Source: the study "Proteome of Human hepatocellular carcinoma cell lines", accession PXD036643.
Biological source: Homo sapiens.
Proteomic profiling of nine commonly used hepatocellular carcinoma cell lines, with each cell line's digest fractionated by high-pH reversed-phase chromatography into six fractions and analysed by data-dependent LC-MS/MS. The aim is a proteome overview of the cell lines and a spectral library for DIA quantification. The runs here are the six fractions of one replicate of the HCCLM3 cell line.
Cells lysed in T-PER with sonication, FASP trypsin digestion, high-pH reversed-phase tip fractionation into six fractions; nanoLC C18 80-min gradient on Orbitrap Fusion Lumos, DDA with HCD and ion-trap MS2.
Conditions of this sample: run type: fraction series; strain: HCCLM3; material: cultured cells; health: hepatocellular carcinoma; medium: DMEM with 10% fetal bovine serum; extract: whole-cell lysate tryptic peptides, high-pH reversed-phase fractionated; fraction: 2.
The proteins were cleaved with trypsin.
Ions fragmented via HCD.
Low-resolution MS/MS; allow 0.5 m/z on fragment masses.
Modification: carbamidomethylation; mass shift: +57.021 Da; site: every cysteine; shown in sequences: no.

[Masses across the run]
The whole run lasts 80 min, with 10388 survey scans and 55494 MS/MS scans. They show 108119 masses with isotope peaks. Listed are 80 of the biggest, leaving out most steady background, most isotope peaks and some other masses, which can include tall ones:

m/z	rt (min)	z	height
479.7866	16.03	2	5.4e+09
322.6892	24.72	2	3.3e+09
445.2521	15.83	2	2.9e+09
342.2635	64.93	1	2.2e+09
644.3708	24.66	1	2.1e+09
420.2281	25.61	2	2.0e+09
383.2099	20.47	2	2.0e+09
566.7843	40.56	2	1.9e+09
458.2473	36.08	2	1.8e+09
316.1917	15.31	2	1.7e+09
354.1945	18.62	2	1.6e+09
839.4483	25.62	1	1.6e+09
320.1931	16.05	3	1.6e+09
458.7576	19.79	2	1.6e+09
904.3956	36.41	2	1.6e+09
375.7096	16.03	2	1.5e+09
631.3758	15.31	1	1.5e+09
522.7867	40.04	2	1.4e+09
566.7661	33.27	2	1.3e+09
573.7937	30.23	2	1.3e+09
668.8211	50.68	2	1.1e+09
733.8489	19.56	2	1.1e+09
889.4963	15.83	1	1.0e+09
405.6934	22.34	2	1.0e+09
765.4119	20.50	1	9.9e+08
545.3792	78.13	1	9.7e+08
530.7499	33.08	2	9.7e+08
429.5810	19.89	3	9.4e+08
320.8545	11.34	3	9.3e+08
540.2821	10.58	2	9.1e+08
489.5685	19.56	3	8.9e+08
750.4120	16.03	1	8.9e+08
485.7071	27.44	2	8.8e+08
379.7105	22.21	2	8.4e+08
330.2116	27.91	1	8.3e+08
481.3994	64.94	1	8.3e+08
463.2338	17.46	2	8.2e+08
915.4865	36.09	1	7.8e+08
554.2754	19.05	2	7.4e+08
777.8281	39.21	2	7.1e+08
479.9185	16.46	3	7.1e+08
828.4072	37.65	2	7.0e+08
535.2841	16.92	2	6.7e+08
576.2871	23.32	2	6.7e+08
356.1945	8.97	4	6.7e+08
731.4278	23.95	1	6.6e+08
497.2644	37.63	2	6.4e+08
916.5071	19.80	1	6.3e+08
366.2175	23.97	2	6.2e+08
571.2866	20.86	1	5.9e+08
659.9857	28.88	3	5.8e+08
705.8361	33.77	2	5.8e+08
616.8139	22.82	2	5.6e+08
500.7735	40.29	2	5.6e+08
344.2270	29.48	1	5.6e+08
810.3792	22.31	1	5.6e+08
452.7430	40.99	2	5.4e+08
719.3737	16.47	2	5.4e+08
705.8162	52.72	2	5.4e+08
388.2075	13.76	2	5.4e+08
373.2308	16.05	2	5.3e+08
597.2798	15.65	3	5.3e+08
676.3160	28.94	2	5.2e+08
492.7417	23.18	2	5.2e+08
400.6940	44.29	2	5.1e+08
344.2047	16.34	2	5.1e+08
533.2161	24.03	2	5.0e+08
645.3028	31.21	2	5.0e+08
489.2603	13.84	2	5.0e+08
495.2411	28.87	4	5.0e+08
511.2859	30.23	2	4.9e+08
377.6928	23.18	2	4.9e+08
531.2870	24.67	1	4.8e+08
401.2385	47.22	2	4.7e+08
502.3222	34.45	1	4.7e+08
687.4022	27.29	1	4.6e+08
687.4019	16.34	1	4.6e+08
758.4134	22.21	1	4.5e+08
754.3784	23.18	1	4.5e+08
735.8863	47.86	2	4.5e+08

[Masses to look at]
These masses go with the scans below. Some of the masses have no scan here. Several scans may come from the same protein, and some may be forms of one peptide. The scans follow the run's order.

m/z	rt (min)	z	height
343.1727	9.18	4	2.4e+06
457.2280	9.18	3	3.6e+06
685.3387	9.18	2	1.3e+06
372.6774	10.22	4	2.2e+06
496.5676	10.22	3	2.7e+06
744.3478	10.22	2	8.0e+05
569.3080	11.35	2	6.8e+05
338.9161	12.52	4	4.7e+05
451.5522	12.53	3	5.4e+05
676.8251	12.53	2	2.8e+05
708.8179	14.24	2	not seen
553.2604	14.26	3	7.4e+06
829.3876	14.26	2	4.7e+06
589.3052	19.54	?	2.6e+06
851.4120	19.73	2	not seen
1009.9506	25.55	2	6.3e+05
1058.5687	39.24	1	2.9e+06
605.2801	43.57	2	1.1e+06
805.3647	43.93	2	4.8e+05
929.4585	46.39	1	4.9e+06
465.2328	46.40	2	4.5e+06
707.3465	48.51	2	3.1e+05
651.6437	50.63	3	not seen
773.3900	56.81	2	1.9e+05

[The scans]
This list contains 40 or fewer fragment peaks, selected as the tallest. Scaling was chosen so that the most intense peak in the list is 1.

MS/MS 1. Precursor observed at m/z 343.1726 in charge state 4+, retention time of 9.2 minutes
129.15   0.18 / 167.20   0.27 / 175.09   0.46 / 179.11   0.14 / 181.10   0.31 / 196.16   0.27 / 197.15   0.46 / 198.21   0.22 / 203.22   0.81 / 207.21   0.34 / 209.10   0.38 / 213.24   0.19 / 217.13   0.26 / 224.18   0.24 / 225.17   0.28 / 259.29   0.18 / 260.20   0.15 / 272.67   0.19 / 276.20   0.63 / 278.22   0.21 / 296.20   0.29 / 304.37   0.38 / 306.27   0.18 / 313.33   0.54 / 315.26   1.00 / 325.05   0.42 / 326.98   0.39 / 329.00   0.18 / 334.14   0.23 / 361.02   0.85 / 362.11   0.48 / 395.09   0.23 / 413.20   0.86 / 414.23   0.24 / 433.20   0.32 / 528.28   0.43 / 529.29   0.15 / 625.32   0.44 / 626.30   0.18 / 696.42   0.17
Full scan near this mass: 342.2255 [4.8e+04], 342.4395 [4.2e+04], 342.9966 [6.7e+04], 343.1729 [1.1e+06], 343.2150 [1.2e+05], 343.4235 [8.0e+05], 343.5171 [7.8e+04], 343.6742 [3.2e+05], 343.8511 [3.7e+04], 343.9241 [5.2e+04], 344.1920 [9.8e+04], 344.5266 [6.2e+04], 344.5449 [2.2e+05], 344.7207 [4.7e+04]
Suggested sequence: QLHASHAPDHTR
Certainty: very high
Protein: Tumor necrosis factor alpha-induced protein 3 (TNFAIP3, P21580)
Peak annotations:
175.09,y1
207.21,y3²⁺
224.18,b2-H2O
225.17,b2-NH3
276.20,y2
313.33,y5²⁺
413.20,y3
414.23,y3 isotope
433.20,b4-NH3
528.28,y4
529.29,y4 isotope
625.32,y5
626.30,y5 isotope
696.42,y6

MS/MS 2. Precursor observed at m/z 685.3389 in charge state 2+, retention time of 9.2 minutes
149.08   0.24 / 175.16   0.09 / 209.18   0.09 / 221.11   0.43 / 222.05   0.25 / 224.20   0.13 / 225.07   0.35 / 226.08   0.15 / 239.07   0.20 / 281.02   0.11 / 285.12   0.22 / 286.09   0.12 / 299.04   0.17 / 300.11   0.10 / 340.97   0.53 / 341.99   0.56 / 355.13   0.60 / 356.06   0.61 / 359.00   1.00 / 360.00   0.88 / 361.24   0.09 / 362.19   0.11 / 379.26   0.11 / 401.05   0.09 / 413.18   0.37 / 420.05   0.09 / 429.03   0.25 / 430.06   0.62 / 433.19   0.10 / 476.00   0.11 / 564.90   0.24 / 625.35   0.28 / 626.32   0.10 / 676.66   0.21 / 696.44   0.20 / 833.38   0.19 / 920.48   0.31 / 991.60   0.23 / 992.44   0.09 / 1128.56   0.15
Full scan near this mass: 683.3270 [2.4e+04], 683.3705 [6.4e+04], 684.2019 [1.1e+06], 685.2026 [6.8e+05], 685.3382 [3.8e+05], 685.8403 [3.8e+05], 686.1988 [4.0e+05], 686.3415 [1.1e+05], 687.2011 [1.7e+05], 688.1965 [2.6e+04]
Same neutral mass as scan 1, in a different charge state and at about the same time. Shared peaks include that scan's y1, y3, y5 and y6.
Suggested sequence: QLHASHAPDHTR
Certainty: very high
Protein: Tumor necrosis factor alpha-induced protein 3 (TNFAIP3, P21580)
Peak annotations:
175.16,y1
224.20,b2-H2O
225.07,b2-NH3
362.19,b3-NH3
379.26,b3
413.18,y3
433.19,b4-NH3
564.90,y10²⁺
625.35,y5
626.32,y5 isotope
676.66,precursor-H2O²⁺
696.44,y6
833.38,y7
920.48,y8
991.60,y9
992.44,y9 isotope
1128.56,y10

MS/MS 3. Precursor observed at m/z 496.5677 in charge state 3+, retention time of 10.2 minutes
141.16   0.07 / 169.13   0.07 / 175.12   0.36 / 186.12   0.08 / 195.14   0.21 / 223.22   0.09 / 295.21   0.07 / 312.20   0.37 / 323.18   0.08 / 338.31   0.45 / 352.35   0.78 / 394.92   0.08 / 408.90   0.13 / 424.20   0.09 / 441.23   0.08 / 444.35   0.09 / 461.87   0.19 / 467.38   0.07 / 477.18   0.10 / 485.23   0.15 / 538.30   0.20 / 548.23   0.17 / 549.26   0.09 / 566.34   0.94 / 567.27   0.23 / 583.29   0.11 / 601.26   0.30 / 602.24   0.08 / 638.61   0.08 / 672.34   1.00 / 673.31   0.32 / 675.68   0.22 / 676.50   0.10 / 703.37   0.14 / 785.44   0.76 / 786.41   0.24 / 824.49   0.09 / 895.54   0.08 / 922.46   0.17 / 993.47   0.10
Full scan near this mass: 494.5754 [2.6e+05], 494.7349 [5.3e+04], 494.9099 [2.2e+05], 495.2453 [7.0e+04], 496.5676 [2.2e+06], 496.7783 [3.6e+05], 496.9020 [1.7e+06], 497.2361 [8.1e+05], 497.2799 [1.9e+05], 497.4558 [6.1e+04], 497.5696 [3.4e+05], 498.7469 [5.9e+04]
Suggested sequence: HGQTAAHLACEHR
Certainty: very high
Protein: B-cell lymphoma 3 protein (BCL3, P20749)
Peak annotations:
175.12,y1
195.14,b2
312.20,y2
323.18,b3
352.35,b7²⁺
408.90,b8²⁺
424.20,b4
441.23,y3
444.35,b9²⁺
461.87,y7²⁺
467.38,a5
477.18,b5-H2O
566.34,b6
567.27,b6 isotope
583.29,y10²⁺ or y4-H2O
601.26,y4
602.24,y4 isotope
672.34,y5
673.31,y5 isotope
675.68,y12²⁺
703.37,b7
785.44,y6
786.41,y6 isotope
922.46,y7
993.47,y8

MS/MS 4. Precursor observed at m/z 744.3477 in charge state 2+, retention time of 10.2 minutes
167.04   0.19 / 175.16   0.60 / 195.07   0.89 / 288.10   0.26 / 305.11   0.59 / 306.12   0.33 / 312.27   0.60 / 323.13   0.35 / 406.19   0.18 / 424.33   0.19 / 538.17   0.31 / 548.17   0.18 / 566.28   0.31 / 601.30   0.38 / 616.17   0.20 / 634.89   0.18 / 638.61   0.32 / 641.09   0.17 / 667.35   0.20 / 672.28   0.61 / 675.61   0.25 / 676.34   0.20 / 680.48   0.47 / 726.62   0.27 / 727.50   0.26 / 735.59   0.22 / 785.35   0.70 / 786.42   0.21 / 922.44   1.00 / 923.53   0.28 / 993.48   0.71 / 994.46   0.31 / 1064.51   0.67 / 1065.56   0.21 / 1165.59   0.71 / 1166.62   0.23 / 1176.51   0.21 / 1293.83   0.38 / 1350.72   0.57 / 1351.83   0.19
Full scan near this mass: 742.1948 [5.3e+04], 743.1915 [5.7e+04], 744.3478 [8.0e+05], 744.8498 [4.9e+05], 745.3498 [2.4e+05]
Same neutral mass as scan 3, in a different charge state and at about the same time. The peaks in common include scan 3's b6, y1, y2, y4, y5, y6, y7 and y8.
Suggested sequence: HGQTAAHLACEHR
Certainty: very high
Protein: B-cell lymphoma 3 protein (BCL3, P20749)
Peak annotations:
167.04,a2
175.16,y1
195.07,b2
305.11,b3-H2O
312.27,y2
323.13,b3
406.19,b4-H2O
424.33,b4
548.17,b6-H2O
566.28,b6
601.30,y4
672.28,y5
735.59,precursor-H2O²⁺
785.35,y6
786.42,y6 isotope
922.44,y7
923.53,y7 isotope
993.48,y8
994.46,y8 isotope
1064.51,y9
1065.56,y9 isotope
1165.59,y10
1166.62,y10 isotope
1176.51,b11
1350.72,y12
1351.83,y12 isotope

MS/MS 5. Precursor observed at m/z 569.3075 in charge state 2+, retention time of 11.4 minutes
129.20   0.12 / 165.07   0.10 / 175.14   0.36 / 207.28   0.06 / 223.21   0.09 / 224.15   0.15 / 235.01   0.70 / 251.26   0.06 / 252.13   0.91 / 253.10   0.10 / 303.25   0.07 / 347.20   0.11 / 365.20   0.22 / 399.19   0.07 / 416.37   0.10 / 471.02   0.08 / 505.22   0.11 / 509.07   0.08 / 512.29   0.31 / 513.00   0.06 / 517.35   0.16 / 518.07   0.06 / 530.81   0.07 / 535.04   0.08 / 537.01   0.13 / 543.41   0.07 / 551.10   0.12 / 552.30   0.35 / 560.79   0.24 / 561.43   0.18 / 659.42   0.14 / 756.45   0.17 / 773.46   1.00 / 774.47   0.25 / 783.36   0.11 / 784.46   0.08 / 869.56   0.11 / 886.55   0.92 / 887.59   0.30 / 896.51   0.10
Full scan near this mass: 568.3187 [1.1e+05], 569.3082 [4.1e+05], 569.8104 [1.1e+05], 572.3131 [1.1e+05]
Suggested sequence: NHINNELKR
Certainty: very high
Protein: DNA repair protein RAD50 (RAD50, Q92878)
Peak annotations:
175.14,y1
224.15,a2
252.13,b2
303.25,y2
347.20,b3-H2O
365.20,b3
399.19,y3-NH3
416.37,y3
512.29,y8²⁺
659.42,y5
756.45,y6-NH3
773.46,y6
774.47,y6 isotope
869.56,y7-NH3
886.55,y7
887.59,y7 isotope

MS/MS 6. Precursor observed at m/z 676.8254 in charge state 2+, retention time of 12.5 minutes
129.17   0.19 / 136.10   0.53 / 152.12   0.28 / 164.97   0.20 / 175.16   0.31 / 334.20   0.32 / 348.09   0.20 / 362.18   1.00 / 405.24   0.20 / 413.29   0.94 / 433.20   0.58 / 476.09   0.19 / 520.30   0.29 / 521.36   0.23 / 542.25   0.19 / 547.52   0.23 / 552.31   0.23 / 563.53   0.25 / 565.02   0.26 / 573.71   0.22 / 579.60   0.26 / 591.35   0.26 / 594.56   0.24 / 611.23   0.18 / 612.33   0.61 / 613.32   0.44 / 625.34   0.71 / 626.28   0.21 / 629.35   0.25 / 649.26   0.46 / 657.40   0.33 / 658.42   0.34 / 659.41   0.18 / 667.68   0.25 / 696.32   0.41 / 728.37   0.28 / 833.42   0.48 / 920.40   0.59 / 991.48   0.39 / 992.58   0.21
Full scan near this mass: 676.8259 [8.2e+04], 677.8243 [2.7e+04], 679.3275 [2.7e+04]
Compared with scan 1, the neutral mass is about 17.03 Da lighter. Recurring here: scan 1's y1, y3, y5 and y6.
Suggested sequence: [Gln->pyro-Glu]-QLHASHAPDHTR
Certainty: very high
Protein: Tumor necrosis factor alpha-induced protein 3 (TNFAIP3, P21580)
Peak annotations:
175.16,y1
334.20,a3
362.18,b3
405.24,a4
413.29,y3
433.20,b4
520.30,b5
565.02,y10²⁺
625.34,y5
626.28,y5 isotope
629.35,a6
657.40,b6
667.68,precursor-H2O²⁺
696.32,y6
728.37,b7
833.42,y7
920.40,y8
991.48,y9
992.58,y9 isotope

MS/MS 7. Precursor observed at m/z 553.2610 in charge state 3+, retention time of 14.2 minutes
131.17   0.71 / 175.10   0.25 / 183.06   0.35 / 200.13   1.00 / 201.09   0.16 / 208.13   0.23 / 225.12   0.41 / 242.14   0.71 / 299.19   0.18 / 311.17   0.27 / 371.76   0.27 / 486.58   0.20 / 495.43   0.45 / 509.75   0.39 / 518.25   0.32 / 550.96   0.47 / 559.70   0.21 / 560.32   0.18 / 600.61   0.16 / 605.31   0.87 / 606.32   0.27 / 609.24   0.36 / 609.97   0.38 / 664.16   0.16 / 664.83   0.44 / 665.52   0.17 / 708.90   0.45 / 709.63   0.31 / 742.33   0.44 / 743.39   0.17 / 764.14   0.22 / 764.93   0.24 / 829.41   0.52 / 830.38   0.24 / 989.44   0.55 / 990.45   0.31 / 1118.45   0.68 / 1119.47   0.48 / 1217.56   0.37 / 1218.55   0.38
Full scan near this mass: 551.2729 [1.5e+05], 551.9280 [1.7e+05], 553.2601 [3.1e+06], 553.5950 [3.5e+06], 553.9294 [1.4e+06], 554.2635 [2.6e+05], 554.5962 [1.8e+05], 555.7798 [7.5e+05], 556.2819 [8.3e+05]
Suggested sequence: LQAQVECSHSSQQR
Certainty: very high
Protein: Golgin subfamily A member 3 (GOLGA3, Q08378)
Peak annotations:
175.10,y1
225.12,b2-NH3
242.14,b2
371.76,y6²⁺
495.43,y8²⁺
518.25,y4
559.70,y9²⁺
600.61,y10-H2O²⁺ or y10-NH3²⁺
605.31,y5
606.32,y5 isotope
609.24,y10²⁺
708.90,y12²⁺
742.33,y6
743.39,y6 isotope
829.41,y7 or b7
989.44,y8
990.45,y8 isotope
1118.45,y9
1119.47,y9 isotope
1217.56,y10

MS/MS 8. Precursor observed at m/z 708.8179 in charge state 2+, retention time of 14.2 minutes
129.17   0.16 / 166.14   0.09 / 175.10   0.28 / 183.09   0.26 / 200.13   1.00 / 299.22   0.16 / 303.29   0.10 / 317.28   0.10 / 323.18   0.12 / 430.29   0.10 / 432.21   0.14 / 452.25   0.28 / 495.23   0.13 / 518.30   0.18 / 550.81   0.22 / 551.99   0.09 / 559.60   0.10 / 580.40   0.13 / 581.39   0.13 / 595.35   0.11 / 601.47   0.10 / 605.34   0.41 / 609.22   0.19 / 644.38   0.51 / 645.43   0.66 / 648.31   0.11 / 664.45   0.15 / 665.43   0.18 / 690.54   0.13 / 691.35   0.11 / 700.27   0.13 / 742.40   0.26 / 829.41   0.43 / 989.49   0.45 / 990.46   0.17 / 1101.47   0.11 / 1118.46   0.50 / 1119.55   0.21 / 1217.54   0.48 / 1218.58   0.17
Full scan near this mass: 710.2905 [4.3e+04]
Relative to scan 7, the neutral mass is about 241.14 Da lighter. Recurring here: that scan's y4, y5, y6, y8, y8²⁺, y9, y10 and y10²⁺.
Suggested sequence: AQVECSHSSQQR
Certainty: very high
Protein: Golgin subfamily A member 3 (GOLGA3, Q08378)
Peak annotations:
175.10,y1
183.09,b2-NH3
200.13,b2
299.22,b3
303.29,y2
495.23,y8²⁺
518.30,y4
550.81,y9-H2O²⁺
605.34,y5
609.22,y10²⁺
664.45,y11-H2O²⁺
742.40,y6
829.41,y7
989.49,y8
990.46,y8 isotope
1101.47,y9-NH3
1118.46,y9
1119.55,y9 isotope
1217.54,y10
1218.58,y10 isotope

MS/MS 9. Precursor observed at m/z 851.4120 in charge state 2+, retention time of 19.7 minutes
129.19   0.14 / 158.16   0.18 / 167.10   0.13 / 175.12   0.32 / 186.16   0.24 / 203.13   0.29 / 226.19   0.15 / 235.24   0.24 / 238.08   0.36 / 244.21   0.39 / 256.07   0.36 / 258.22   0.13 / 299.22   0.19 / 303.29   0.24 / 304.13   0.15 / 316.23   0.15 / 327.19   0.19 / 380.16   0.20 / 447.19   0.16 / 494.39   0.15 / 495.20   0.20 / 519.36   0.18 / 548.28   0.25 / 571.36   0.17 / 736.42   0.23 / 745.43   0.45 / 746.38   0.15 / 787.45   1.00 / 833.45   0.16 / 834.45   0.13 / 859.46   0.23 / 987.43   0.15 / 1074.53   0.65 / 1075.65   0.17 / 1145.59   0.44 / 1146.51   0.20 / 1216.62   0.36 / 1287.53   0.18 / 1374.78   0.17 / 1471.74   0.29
Suggested sequence: MVPSAAASQNPESEKR
Certainty: very high
Protein: Serine protease FAM111A (FAM111A, Q96PZ2)
Peak annotations:
158.16,y1-NH3
175.12,y1
203.13,a2
303.29,y2
494.39,y8²⁺
519.36,y4
736.42,y14²⁺
745.43,y6
746.38,y6 isotope
859.46,y7
987.43,y8
1074.53,y9
1075.65,y9 isotope
1145.59,y10
1146.51,y10 isotope
1216.62,y11
1287.53,y12
1374.78,y13
1471.74,y14

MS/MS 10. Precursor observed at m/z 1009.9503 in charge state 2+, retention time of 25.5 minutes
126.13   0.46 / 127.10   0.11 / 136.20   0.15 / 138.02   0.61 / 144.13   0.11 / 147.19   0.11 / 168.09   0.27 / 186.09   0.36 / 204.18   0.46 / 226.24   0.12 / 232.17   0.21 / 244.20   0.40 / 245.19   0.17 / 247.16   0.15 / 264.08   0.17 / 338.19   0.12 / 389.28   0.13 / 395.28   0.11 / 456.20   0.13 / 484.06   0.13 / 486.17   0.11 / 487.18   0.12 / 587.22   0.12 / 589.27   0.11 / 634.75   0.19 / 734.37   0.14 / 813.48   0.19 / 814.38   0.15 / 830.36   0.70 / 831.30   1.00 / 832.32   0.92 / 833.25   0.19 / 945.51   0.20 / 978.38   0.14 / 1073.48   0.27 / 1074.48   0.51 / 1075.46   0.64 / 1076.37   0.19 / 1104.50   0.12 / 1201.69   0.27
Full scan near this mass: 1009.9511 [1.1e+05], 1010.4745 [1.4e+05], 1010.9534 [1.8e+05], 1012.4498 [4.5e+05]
Suggested sequence: SSPSEGLCPPGHHISEDGR
Certainty: high
Protein: Tumor necrosis factor receptor superfamily member 10B (TNFRSF10B, O14763)
Peak annotations:
147.19,a2
232.17,y2
244.20,a3
813.48,y7
831.30,y15²⁺
1104.50,y10
1201.69,y11

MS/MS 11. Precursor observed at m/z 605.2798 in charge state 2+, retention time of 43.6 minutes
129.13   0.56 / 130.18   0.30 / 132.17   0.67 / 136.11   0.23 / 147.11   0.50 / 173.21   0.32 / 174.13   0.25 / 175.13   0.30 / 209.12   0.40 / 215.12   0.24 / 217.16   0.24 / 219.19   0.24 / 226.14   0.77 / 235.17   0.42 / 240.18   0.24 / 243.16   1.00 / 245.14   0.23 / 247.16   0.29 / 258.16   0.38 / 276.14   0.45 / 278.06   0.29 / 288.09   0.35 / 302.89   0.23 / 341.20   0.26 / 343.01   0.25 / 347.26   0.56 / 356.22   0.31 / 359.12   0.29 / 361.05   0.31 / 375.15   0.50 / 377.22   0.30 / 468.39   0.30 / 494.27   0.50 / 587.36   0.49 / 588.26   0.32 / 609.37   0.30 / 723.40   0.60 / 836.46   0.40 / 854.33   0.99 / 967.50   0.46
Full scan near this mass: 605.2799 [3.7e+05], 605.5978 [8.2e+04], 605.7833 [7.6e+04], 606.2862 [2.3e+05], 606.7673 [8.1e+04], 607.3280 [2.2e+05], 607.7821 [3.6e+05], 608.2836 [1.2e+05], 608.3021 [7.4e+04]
Suggested sequence: NQLMNDFAEK
Certainty: very high
Protein: DNA repair protein RAD50 (RAD50, Q92878)
Peak annotations:
129.13,y1-H2O
147.11,y1
215.12,a2
226.14,b2-NH3
243.16,b2
276.14,y2
347.26,y3
356.22,b3
494.27,y4
609.37,y5
723.40,y6
854.33,y7
967.50,y8

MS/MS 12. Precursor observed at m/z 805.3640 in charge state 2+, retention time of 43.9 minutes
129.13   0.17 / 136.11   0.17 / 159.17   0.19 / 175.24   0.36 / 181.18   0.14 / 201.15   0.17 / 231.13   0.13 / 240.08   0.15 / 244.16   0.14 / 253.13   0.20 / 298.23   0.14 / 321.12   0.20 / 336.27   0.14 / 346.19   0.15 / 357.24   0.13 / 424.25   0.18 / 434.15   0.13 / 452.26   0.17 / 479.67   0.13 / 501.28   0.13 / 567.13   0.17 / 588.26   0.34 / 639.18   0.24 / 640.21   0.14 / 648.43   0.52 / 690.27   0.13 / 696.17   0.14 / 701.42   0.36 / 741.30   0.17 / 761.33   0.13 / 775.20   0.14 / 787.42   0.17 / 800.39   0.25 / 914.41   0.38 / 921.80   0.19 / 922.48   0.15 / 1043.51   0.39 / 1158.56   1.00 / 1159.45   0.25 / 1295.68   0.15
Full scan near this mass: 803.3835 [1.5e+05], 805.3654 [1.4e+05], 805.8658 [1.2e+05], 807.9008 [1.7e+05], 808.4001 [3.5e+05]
Suggested sequence: AGN[Deamidated]AHDENVLSYYR
Certainty: very high
Protein: Inositol 1,4,5-trisphosphate-gated calcium channel ITPR3 (ITPR3, Q14573)
Peak annotations:
129.13,b2
136.11,immonium Y
175.24,y1
244.16,b3
298.23,b4-NH3
321.12,y2-NH3
424.25,a5
434.15,b5-H2O
452.26,b5
501.28,y3
567.13,b6
588.26,y4
648.43,y10²⁺
696.17,b7
701.42,y5
741.30,y12²⁺
800.39,y6
914.41,y7
1043.51,y8
1158.56,y9
1159.45,y9 isotope
1295.68,y10

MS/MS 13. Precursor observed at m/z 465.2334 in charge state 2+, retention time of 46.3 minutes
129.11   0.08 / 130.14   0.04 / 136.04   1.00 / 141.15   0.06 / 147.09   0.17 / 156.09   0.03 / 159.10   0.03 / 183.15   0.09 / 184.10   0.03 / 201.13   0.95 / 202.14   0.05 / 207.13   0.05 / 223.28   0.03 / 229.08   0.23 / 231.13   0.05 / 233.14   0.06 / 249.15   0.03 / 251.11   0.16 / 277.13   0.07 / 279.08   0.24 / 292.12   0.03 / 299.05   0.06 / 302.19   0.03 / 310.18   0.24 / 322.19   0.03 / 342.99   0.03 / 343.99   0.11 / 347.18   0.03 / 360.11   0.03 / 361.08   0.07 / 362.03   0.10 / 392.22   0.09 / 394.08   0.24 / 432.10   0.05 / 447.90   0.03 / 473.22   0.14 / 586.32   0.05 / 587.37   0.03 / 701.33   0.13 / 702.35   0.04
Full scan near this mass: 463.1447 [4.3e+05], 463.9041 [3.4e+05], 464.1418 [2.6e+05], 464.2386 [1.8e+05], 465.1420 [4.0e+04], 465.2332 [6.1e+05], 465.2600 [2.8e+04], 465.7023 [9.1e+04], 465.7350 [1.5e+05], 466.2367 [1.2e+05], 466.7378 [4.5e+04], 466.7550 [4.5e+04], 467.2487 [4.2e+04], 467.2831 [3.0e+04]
Suggested sequence: DLDIYYK
Certainty: high
Protein: DNA repair protein RAD50 (RAD50, Q92878)
Peak annotations:
129.11,y1-H2O
136.04,immonium Y
147.09,y1
201.13,a2
229.08,b2
292.12,y2-H2O
310.18,y2
343.99,b3
473.22,y3
586.32,y4
701.33,y5
702.35,y5 isotope

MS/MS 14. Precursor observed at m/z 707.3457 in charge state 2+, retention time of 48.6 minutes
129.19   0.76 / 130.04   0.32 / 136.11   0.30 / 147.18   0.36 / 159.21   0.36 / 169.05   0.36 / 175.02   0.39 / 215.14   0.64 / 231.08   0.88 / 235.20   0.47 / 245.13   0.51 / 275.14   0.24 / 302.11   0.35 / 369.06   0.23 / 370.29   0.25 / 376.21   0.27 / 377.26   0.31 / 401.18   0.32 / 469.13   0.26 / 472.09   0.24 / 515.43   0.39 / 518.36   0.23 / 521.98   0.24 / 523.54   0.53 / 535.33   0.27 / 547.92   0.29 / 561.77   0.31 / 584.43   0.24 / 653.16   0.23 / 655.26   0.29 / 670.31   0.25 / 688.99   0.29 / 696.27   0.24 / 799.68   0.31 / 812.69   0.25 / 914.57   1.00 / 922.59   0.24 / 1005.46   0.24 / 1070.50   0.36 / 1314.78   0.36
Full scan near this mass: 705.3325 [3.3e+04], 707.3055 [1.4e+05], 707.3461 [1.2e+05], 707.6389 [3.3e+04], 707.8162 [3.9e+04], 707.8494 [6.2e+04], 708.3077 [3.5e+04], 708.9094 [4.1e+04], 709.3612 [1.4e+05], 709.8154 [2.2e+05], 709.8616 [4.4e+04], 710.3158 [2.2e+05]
Suggested sequence: VDEGVDEFFTKK
Certainty: very high
Protein: F-actin-uncapping protein LRRC16A (CARMIL1, Q5VZK9)
Peak annotations:
129.19,y1-H2O
147.18,y1
215.14,b2
275.14,y2
376.21,y3
401.18,b4
523.54,y4
670.31,y5
799.68,y6
914.57,y7
1070.50,y9
1314.78,y11

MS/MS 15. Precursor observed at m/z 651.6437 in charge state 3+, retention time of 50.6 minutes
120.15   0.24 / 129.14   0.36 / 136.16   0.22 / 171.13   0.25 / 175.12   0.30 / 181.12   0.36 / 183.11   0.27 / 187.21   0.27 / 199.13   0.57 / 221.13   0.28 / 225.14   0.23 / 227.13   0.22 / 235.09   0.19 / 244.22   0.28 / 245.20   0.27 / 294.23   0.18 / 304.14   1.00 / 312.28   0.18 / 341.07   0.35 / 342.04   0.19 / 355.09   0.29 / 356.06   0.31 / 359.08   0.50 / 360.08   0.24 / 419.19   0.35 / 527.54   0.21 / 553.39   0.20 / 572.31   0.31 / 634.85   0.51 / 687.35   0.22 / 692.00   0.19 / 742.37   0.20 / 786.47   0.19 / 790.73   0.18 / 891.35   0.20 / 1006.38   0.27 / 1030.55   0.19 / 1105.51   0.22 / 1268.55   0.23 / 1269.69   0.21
Suggested sequence: EPFPTIYVDSQKEN[Deamidated]ER
Certainty: very high
Protein: Asparagine--tRNA ligase, cytoplasmic (NARS1, O43776)
Peak annotations:
120.15,immonium F
136.16,immonium Y
175.12,y1
199.13,a2
227.13,b2
304.14,y2
356.06,b3-H2O
419.19,y3
527.54,y13³⁺
553.39,y9²⁺
572.31,b5
634.85,y10²⁺
786.47,y6-H2O
790.73,y13²⁺
891.35,y7
1006.38,y8
1105.51,y9
1268.55,y10
1269.69,y10 isotope

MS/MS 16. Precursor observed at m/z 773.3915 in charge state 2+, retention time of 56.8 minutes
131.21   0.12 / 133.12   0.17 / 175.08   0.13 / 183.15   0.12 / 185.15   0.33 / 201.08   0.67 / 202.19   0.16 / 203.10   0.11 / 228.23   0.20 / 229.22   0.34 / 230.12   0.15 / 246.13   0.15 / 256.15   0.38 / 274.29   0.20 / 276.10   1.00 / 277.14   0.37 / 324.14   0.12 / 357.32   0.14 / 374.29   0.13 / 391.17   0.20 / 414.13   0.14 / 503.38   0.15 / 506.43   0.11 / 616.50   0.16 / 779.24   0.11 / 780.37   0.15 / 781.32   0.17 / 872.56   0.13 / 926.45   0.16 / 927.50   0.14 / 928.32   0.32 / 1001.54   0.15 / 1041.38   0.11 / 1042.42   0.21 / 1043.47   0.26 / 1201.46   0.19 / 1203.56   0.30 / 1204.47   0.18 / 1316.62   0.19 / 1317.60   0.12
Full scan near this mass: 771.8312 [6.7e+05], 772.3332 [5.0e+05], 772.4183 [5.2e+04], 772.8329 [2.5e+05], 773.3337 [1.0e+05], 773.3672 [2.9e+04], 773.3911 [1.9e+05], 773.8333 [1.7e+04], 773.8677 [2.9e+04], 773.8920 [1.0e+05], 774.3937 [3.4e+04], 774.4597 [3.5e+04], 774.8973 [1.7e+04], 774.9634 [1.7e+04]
Suggested sequence: DSAASLEQQLEQVK
Certainty: very high
Protein: Golgin subfamily A member 3 (GOLGA3, Q08378)
Peak annotations:
175.08,a2
185.15,b2-H2O
228.23,y2-H2O
229.22,y2-NH3
246.13,y2 or a3
256.15,b3-H2O
274.29,b3
357.32,y3-NH3
374.29,y3
414.13,b5-H2O
503.38,y4
616.50,y5
872.56,y7
1001.54,y8
1043.47,b10
1201.46,y10

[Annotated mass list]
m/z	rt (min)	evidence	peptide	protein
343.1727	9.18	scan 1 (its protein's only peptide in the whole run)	QLHASHAPDHTR	TNFAIP3 (rests on one peptide)
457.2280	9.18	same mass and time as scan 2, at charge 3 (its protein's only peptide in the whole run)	QLHASHAPDHTR	TNFAIP3 (rests on one peptide)
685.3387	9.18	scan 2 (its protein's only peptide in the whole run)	QLHASHAPDHTR	TNFAIP3 (rests on one peptide)
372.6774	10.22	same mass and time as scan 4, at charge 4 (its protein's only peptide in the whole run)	HGQTAAHLACEHR	BCL3 (rests on one peptide)
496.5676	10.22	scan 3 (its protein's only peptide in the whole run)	HGQTAAHLACEHR	BCL3 (rests on one peptide)
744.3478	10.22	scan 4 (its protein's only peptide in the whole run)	HGQTAAHLACEHR	BCL3 (rests on one peptide)
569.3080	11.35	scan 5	NHINNELKR	RAD50
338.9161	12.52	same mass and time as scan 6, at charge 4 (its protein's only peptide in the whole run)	[Gln->pyro-Glu]-QLHASHAPDHTR	TNFAIP3 (rests on one peptide)
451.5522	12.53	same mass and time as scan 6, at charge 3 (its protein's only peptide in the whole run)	[Gln->pyro-Glu]-QLHASHAPDHTR	TNFAIP3 (rests on one peptide)
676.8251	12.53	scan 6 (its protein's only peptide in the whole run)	[Gln->pyro-Glu]-QLHASHAPDHTR	TNFAIP3 (rests on one peptide)
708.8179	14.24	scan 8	AQVECSHSSQQR	GOLGA3
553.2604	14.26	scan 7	LQAQVECSHSSQQR	GOLGA3
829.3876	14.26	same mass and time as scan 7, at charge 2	LQAQVECSHSSQQR	GOLGA3
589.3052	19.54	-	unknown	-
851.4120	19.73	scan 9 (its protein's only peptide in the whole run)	MVPSAAASQNPESEKR	FAM111A (rests on one peptide)
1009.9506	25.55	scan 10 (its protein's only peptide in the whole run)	SSPSEGLCPPGHHISEDGR	TNFRSF10B (rests on one peptide)
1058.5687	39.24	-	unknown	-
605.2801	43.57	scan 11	NQLMNDFAEK	RAD50
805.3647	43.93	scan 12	AGN[Deamidated]AHDENVLSYYR	ITPR3
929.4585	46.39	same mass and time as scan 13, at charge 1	DLDIYYK	RAD50
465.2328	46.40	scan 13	DLDIYYK	RAD50
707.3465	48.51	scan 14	VDEGVDEFFTKK	CARMIL1
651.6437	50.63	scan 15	EPFPTIYVDSQKEN[Deamidated]ER	NARS1
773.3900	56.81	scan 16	DSAASLEQQLEQVK	GOLGA3

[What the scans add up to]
- Scans 5, 11 and 13: 3 peptides of DNA repair protein RAD50 (RAD50, Q92878). These scans cover residues 412-421, 609-617 and 1120-1126 of its 1312 residues.
- Scans 7, 8 and 16: 3 peptides of Golgin subfamily A member 3 (GOLGA3, Q08378). These scans cover residues 449-462 and 689-702 of its 1498 residues.